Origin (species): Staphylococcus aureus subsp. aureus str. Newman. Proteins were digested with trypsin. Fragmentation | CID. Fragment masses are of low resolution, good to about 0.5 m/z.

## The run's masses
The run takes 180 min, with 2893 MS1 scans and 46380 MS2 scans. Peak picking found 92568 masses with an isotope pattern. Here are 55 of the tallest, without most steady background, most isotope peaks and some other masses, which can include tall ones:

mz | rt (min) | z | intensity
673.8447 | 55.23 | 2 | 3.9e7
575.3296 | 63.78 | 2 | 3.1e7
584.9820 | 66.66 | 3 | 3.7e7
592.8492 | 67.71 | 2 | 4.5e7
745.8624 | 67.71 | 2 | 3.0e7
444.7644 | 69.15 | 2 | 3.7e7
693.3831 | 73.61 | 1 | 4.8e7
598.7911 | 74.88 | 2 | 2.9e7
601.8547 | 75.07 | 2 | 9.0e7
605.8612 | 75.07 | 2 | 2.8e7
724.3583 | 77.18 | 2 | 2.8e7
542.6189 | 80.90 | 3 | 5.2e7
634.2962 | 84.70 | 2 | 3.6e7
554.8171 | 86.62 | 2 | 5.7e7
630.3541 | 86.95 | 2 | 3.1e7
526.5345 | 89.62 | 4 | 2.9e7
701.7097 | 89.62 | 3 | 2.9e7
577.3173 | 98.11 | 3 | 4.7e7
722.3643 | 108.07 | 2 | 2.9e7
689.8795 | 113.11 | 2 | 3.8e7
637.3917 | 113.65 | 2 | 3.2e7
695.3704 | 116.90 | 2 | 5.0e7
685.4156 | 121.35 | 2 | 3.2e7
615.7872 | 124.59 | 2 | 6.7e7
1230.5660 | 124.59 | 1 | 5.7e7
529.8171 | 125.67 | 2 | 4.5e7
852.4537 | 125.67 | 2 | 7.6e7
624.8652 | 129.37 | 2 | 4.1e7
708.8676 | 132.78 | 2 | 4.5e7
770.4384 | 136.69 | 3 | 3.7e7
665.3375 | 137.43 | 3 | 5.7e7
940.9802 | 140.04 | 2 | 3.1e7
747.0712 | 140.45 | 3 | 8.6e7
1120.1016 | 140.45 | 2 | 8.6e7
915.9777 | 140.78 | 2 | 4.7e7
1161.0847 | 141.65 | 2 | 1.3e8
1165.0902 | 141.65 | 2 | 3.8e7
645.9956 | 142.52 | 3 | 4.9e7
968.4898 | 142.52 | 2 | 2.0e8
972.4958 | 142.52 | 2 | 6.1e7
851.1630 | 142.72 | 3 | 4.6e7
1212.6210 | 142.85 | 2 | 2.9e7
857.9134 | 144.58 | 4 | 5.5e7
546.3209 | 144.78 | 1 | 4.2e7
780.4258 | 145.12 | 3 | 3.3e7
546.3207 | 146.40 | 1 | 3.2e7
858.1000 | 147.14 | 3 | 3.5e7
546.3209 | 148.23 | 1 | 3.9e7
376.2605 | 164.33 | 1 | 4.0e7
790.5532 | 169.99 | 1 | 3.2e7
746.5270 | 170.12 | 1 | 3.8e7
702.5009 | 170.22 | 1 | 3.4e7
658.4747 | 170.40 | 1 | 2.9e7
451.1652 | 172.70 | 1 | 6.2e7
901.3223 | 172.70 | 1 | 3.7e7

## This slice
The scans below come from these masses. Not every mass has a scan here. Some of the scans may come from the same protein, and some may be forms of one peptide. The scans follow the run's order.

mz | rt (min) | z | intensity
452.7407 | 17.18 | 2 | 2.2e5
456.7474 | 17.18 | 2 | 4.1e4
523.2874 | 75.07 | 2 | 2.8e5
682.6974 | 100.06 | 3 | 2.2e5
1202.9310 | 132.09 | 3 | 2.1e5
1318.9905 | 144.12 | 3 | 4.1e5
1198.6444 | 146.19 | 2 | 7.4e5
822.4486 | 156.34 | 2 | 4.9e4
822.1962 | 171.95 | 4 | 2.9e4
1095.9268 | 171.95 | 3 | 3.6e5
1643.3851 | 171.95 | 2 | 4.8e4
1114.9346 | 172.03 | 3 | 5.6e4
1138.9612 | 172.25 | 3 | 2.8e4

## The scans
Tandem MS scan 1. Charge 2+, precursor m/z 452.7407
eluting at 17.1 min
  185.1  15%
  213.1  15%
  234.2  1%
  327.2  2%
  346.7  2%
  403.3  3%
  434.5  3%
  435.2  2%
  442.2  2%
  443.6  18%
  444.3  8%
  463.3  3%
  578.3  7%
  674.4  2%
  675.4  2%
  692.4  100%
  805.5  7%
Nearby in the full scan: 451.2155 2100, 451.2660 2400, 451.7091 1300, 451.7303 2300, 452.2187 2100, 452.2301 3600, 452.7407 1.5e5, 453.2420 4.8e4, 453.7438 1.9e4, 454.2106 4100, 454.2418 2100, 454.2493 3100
Ion assignments: 234.2 is y2 | 463.3 is y4 | 578.3 is y5 | 692.4 is y6 | 805.5 is y7 | 403.3 is y7(2+) | 213.1 is b2 | 327.2 is b3 | 442.2 is b4 | 674.4 is y6-H2O | 675.4 is y6-NH3 | 185.1 is a2 | 443.6 is precursor-H2O(2+)
Peptide call: VLNDTQSK
Conf.: high, 99%
Protein: Pyruvate dehydrogenase E1 component subunit alpha (pdhA, P60089)

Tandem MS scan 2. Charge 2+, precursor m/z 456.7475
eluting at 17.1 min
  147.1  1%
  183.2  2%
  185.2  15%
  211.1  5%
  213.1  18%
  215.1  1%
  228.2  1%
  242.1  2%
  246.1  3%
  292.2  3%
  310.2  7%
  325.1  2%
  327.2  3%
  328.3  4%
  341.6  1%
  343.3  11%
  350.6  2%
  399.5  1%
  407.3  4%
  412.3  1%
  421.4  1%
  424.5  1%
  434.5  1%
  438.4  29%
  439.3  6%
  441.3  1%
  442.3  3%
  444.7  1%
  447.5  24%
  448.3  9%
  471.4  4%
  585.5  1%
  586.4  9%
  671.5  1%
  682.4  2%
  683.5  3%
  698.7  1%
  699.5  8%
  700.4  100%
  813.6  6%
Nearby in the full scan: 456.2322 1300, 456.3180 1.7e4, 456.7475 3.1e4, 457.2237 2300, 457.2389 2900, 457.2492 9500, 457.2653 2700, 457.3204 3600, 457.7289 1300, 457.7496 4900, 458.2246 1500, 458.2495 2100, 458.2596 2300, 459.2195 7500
Against scan 1, this peptide measures about 8.01 Da heavier. The peaks in common include scan 1's b2, b3 and b4. Shifted by that mass: scan 1's y2 to 242.1, y4 to 471.4, y5 to 586.4, y6 to 700.4, y7 to 813.6.
Ion assignments: 242.1 is y2 | 471.4 is y4 | 586.4 is y5 | 700.4 is y6 | 813.6 is y7 | 407.3 is y7(2+) | 213.1 is b2 | 327.2 is b3 | 442.3 is b4 | 682.4 is y6-H2O | 683.5 is y6-NH3 | 310.2 is b3-NH3 | 185.2 is a2 | 447.5 is precursor-H2O(2+)
Peptide call: VLNDTQSK[Label:13C(6)15N(2)]
Conf.: high, 99%
Protein: Pyruvate dehydrogenase E1 component subunit alpha (pdhA, P60089)

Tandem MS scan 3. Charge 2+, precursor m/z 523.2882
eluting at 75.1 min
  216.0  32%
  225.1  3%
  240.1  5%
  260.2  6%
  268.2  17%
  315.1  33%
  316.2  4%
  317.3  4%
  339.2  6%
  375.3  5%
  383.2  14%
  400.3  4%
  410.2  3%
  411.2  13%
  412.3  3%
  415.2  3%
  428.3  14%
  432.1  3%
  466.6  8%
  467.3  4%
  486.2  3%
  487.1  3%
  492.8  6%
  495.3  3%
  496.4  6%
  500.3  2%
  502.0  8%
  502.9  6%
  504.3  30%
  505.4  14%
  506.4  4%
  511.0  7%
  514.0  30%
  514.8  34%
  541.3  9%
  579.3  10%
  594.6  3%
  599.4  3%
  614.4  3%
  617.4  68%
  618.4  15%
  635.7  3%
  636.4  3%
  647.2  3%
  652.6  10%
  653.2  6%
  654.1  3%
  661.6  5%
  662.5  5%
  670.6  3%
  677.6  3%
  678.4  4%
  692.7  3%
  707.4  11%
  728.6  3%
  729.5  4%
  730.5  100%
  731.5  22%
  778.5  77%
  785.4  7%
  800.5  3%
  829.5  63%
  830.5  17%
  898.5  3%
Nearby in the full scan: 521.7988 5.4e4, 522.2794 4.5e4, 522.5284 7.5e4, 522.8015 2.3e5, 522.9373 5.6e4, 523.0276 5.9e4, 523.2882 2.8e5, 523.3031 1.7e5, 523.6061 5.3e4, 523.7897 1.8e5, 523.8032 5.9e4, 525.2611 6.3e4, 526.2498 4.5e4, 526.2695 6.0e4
Ion assignments: 432.1 is y4 | 579.3 is y5 | 707.4 is y6 | 778.5 is y7 | 268.2 is b2 | 339.2 is b3 | 467.3 is b4 | 614.4 is b5 | 729.5 is b6 | 800.5 is b7 | 415.2 is y4-NH3 | 240.1 is a2
Peptide call: [Delta:H(2)C(2)]-LQAQFDAVK
Conf.: fairly high, 85%
Protein: Pyruvate dehydrogenase E1 component subunit alpha (pdhA, P60089)

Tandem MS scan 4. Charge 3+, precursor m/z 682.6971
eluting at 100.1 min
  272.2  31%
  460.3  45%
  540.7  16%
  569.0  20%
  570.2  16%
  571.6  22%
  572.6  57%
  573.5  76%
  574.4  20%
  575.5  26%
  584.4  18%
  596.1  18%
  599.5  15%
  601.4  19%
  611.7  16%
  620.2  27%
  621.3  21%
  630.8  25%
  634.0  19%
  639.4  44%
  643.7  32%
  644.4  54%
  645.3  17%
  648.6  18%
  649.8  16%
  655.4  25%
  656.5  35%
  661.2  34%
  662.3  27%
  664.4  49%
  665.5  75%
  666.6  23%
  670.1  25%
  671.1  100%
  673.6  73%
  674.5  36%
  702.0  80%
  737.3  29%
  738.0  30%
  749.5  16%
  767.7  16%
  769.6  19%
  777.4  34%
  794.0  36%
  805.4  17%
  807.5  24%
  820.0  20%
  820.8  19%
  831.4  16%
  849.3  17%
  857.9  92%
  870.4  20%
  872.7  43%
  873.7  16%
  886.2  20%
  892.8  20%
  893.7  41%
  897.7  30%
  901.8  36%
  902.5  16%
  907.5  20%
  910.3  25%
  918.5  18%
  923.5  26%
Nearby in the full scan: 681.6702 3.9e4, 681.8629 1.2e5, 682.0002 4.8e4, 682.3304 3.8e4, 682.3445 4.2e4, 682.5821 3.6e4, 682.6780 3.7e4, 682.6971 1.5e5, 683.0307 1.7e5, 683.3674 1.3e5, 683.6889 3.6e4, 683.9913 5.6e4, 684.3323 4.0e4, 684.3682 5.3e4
Ion assignments: 272.2 is y2 | 460.3 is y4 | 573.5 is y5 | 644.4 is y6 | 807.5 is y7 | 575.5 is y10(2+) | 639.4 is y11(2+) | 656.5 is b6 | 769.6 is b7 | 702.0 is b12(2+) | 794.0 is b14(2+) | 574.4 is y5 M+1 | 645.3 is y6 M+1
Peptide call: [Carbamidomethyl]-APAIFVIQNNNYAISTPR
Conf.: very low, 35%
Protein: Pyruvate dehydrogenase E1 component subunit alpha (pdhA, P60089), if the peptide is right

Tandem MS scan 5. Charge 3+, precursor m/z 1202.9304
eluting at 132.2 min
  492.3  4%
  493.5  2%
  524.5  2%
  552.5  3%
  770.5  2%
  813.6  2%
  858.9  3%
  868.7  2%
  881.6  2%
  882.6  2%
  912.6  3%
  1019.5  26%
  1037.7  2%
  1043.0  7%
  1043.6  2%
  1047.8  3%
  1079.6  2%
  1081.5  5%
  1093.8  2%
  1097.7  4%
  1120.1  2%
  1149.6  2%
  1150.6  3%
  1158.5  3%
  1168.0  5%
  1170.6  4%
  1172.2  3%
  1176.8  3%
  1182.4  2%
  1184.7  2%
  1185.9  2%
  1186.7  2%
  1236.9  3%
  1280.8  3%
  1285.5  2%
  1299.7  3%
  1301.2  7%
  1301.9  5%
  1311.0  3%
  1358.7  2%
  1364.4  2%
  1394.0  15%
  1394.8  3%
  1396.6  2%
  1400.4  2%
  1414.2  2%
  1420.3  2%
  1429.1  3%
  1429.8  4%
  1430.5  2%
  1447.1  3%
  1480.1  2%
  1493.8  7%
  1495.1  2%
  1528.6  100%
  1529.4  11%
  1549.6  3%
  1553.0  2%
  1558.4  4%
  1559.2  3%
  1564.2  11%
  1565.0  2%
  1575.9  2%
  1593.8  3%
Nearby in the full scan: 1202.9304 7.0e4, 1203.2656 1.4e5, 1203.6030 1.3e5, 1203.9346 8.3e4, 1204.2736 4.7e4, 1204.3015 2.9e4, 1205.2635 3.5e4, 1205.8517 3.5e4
Ion assignments: 492.3 is y4 | 1093.8 is y18(2+) | 1301.2 is y22(2+) | 1394.0 is y24(2+) | 1528.6 is y27(2+) | 1564.2 is y28(2+) | 552.5 is b5 | 1558.4 is b28(2+)
Peptide call: LGFYAPTAGQEASQLASQYALEKE[Carbamidomethyl]DYILPGYR
Conf.: very low, 15%
Close rivals: LGFYAPTAGQEASQLASQYALEKED[Carbamidomethyl]YILPGYR, very low, 10%; LGFYAPTAGQEASQLASQYALEK[Carbamidomethyl]EDYILPGYR, very low, 10%
The site of the modification is ambiguous.
Protein: Pyruvate dehydrogenase E1 component subunit alpha (pdhA, P60089), if the peptide is right

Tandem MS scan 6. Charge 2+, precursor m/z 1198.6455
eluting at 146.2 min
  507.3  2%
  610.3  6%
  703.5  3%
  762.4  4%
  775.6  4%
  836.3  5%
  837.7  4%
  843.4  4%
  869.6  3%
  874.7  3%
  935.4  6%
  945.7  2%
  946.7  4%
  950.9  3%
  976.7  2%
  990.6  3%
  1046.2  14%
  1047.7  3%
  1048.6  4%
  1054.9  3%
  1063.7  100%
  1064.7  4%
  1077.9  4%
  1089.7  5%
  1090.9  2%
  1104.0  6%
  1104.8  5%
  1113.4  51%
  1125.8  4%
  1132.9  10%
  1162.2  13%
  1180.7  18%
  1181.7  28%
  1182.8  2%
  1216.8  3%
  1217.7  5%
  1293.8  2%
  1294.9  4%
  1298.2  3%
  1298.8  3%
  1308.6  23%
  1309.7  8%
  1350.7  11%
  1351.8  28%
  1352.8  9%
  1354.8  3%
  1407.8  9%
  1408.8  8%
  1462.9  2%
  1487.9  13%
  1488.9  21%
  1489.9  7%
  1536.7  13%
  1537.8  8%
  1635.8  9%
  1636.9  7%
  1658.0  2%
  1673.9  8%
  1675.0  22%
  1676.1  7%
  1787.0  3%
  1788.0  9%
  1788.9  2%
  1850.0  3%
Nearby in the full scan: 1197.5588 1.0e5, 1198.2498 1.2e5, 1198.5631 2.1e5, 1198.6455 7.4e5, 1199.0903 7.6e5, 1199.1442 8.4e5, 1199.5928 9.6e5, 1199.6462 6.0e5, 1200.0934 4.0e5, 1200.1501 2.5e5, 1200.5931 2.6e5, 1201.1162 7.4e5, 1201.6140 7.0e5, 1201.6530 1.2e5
Ion assignments: 1180.7 is y10 | 1293.8 is y11 | 1350.7 is y12 | 1487.9 is y13 | 1673.9 is y14 | 837.7 is y14(2+) | 1787.0 is y15 | 610.3 is b5
Peptide call: [Carbamidomethyl]-DVPQIIWHGLPLTEAFLFSR
Conf.: very low, 35%
Protein: Pyruvate dehydrogenase E1 component subunit alpha (pdhA, P60089), if the peptide is right

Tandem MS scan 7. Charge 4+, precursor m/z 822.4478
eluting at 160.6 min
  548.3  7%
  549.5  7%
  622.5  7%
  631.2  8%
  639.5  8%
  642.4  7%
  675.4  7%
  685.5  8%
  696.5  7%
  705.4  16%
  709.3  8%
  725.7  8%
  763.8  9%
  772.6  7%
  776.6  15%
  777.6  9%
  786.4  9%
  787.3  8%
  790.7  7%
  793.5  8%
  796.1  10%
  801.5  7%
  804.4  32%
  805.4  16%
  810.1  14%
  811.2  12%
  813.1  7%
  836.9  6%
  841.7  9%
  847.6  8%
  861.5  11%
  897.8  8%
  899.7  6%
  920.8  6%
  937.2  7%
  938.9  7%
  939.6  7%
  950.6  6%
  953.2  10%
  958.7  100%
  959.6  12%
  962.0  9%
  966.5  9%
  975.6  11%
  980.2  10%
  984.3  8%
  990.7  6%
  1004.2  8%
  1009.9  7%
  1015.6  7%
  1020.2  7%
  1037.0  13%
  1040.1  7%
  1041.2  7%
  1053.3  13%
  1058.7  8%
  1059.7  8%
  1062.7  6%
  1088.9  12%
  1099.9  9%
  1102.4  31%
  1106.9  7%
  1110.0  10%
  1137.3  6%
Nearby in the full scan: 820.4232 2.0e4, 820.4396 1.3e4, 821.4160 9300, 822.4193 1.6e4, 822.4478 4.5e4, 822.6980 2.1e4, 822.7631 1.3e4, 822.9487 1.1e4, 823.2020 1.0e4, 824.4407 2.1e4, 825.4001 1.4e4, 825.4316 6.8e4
Ion assignments: 549.5 is y5 | 705.4 is y7 | 776.6 is y8 | 847.6 is y9 | 975.6 is y10 | 1037.0 is y20(2+) | 1099.9 is b21(2+) | 777.6 is y8 M+1
Peptide call: GNQFPEGVNALSPQIIIGAQYIQAAGVAFALK as its M+1 isotope
Conf.: fairly high, 85%
Protein: Pyruvate dehydrogenase E1 component subunit alpha (pdhA, P60089)

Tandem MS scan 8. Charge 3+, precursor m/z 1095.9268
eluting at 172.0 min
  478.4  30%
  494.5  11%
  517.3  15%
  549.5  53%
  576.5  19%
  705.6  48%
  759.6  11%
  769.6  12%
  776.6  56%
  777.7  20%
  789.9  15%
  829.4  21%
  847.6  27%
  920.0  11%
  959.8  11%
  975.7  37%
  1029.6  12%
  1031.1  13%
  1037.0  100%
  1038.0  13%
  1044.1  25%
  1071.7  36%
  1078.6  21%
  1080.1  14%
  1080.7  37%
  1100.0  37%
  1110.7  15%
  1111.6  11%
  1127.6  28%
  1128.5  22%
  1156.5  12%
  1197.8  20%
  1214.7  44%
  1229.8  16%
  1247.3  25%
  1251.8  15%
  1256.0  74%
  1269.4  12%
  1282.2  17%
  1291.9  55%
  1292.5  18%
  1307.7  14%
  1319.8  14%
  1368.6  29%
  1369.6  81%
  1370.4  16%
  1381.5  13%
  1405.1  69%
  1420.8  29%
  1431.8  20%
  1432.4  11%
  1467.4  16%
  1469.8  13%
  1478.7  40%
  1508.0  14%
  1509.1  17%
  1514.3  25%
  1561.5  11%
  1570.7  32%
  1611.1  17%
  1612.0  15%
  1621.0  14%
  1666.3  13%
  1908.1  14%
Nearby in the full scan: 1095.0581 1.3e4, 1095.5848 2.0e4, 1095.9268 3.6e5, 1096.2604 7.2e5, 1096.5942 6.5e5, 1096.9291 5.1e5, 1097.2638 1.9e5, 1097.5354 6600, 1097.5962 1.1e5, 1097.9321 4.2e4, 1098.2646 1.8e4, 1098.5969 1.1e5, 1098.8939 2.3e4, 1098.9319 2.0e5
Ion assignments: 478.4 is y4 | 549.5 is y5 | 705.6 is y7 | 776.6 is y8 | 847.6 is y9 | 975.7 is y10 | 1251.8 is y12 | 1508.0 is y15 | 1621.0 is y16 | 1037.0 is y20(2+) | 1080.1 is y21(2+) | 1307.7 is y26(2+) | 829.4 is b8 | 1127.6 is b11 | 1214.7 is b12 | 1100.0 is b21(2+) | 1156.5 is b22(2+) | 1256.0 is b24(2+) | 1319.8 is b26(2+) | 1369.6 is b27(2+) | 1405.1 is b28(2+) | 1478.7 is b29(2+) | 1514.3 is b30(2+) | 1570.7 is b31(2+) | 759.6 is y8-NH3 | 1110.7 is b11-NH3 | 1561.5 is b31-H2O(2+) | 777.7 is y8 M+1 | 1111.6 is b11-NH3 M+1 | 1128.5 is b11 M+1
Peptide call: GNQFPEGVNALSPQIIIGAQYIQAAGVAFALK
Conf.: fairly high, 90%
Protein: Pyruvate dehydrogenase E1 component subunit alpha (pdhA, P60089)

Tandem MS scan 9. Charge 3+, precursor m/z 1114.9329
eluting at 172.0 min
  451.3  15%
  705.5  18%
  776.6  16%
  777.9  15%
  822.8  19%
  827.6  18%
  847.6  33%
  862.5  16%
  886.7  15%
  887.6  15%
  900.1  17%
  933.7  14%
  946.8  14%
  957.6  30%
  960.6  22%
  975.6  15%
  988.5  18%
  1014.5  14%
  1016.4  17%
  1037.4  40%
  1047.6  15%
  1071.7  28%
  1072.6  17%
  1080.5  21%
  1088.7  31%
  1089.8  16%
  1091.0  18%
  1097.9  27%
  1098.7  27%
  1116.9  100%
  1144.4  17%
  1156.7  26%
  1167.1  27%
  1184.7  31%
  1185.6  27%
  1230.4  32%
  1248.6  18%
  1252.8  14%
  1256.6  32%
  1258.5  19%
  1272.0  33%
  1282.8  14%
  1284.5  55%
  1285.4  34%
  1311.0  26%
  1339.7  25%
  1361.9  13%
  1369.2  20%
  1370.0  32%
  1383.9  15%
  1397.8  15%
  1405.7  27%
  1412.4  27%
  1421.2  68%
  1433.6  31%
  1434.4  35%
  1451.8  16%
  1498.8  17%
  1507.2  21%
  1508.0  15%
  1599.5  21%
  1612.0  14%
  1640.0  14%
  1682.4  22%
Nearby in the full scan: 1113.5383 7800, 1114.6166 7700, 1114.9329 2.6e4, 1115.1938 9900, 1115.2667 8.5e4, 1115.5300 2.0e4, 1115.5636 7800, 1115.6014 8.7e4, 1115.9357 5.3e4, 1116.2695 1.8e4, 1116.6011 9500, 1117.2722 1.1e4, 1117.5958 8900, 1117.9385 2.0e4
Ion assignments: 705.5 is y7 | 776.6 is y8 | 847.6 is y9 | 975.6 is y10 | 1088.7 is y11 | 988.5 is y19(2+) | 1080.5 is y21(2+) | 886.7 is b8 | 1284.5 is b24(2+) | 1397.8 is b27(2+) | 1433.6 is b28(2+) | 1507.2 is b29(2+) | 957.6 is y10-H2O | 1361.9 is y13-H2O | 1311.0 is b25-H2O(2+) | 1156.7 is a11 | 1071.7 is b10 or y11-NH3 | 1184.7 is b11 or b22(2+) | 1089.8 is y11 M+1
Peptide call: [Carbamidomethyl]-GNQFPEGVNALSPQIIIGAQYIQAAGVAFALK
Conf.: low, 40%
Protein: Pyruvate dehydrogenase E1 component subunit alpha (pdhA, P60089), if the peptide is right

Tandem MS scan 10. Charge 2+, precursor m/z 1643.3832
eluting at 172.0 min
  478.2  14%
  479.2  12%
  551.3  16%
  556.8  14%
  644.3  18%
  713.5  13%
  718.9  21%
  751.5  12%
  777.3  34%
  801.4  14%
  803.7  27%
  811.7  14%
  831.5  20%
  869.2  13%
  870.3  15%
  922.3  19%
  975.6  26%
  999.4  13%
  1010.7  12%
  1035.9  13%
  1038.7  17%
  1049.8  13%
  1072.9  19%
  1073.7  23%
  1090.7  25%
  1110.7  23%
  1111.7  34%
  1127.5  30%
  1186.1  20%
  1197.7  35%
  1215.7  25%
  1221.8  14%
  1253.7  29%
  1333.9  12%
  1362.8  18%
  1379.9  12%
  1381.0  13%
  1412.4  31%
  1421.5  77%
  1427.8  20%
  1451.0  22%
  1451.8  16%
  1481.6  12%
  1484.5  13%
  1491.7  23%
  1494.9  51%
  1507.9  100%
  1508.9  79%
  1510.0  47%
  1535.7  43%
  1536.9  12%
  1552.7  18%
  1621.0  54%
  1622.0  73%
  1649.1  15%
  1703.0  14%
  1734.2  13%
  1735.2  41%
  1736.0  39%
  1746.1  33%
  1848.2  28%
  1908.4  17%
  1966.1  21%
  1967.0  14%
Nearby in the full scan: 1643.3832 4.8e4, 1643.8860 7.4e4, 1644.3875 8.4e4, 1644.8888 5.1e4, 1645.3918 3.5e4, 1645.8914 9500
Same neutral mass as scan 8, in a different charge state and at about the same time. The peaks in common include that scan's b11, y4, y10, y15 and y16.
Ion assignments: 478.2 is y4 | 975.6 is y10 | 1379.9 is y13 | 1451.0 is y14 | 1507.9 is y15 | 1621.0 is y16 | 1734.2 is y17 | 1127.5 is b11 | 1552.7 is b15 | 713.5 is b7-NH3 | 1110.7 is b11-NH3 | 1197.7 is b12-NH3 | 1535.7 is b15-NH3 | 801.4 is a8 | 1362.8 is y13-NH3 or y27-H2O(2+) | 1381.0 is y13 M+1 | 1508.9 is y15 M+1 | 1536.9 is b15-NH3 M+1
Peptide call: GNQFPEGVNALSPQIIIGAQYIQAAGVAFALK
Conf.: fairly high, 90%
Protein: Pyruvate dehydrogenase E1 component subunit alpha (pdhA, P60089)

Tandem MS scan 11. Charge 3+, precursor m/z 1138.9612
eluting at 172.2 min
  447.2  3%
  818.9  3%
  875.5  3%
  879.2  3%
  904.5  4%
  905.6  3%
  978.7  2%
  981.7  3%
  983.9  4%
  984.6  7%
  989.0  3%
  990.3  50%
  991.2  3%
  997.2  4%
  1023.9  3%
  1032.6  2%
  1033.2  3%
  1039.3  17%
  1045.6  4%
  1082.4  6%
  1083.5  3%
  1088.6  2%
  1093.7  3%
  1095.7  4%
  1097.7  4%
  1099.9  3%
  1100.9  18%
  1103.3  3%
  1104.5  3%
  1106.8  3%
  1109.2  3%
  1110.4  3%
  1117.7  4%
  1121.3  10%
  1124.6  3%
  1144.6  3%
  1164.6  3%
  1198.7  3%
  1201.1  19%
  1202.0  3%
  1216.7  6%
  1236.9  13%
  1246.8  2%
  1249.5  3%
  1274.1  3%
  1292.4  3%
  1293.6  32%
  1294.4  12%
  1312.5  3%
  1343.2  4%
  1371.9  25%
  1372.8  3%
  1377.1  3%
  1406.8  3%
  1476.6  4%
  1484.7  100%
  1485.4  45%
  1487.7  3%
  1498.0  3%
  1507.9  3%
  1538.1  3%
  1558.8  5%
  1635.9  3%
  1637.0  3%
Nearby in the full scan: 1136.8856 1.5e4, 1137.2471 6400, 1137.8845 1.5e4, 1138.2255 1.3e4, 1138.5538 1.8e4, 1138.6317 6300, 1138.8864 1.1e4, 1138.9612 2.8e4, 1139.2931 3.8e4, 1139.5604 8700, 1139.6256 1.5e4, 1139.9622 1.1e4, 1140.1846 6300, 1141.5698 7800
Ion assignments: 904.5 is y9 | 1216.7 is y12 | 875.5 is y17(2+) | 1100.9 is y21(2+) | 1144.6 is y22(2+) | 1201.1 is y23(2+) | 1236.9 is y24(2+) | 1343.2 is y26(2+) | 1371.9 is y27(2+) | 1484.7 is y29(2+) | 990.3 is y29(3+) | 1039.3 is y30(3+) | 447.2 is b4 | 1198.7 is y12-H2O | 1293.6 is y25(2+) or b13-H2O | 905.6 is y9 M+1
Peptide call: GNQFPEGVNALSPQIIIGAQ[Deamidated]YIQAAGVAFALKK
Conf.: low, 60%
Close rivals: GNQFPEGVNALSPQ[Deamidated]IIIGAQYIQAAGVAFALKK, very low, 15%; GNQFPEGVNALSPQIIIGAQYIQ[Deamidated]AAGVAFALKK, very low, 10%
Protein: Pyruvate dehydrogenase E1 component subunit alpha (pdhA, P60089)

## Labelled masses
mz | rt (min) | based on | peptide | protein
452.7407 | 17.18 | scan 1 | VLNDTQSK | pdhA
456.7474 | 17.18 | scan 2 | VLNDTQSK[Label:13C(6)15N(2)] | pdhA
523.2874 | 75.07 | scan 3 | [Delta:H(2)C(2)]-LQAQFDAVK | pdhA
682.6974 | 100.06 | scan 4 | [Carbamidomethyl]-APAIFVIQNNNYAISTPR (only a guess) | pdhA, if the peptide is right
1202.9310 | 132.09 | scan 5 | LGFYAPTAGQEASQLASQYALEKE[Carbamidomethyl]DYILPGYR (only a guess) | pdhA, if the peptide is right
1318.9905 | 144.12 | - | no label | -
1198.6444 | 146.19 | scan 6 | [Carbamidomethyl]-DVPQIIWHGLPLTEAFLFSR (only a guess) | pdhA, if the peptide is right
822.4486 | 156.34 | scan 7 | GNQFPEGVNALSPQIIIGAQYIQAAGVAFALK as its M+1 isotope | pdhA
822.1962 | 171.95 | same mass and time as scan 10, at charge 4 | GNQFPEGVNALSPQIIIGAQYIQAAGVAFALK | pdhA
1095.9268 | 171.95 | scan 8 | GNQFPEGVNALSPQIIIGAQYIQAAGVAFALK | pdhA
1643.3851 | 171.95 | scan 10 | GNQFPEGVNALSPQIIIGAQYIQAAGVAFALK | pdhA
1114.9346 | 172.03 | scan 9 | [Carbamidomethyl]-GNQFPEGVNALSPQIIIGAQYIQAAGVAFALK (only a guess) | pdhA, if the peptide is right
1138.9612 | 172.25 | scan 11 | GNQFPEGVNALSPQIIIGAQ[Deamidated]YIQAAGVAFALKK (uncertain) | pdhA

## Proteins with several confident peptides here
- Scans 1, 2, 3, 7, 8, 10 and 11: 4 peptides of Pyruvate dehydrogenase E1 component subunit alpha (pdhA, P60089). These scans cover residues 5-21 and 130-162 of its 370 residues. Scans 4, 5, 6 and 9 may belong here too.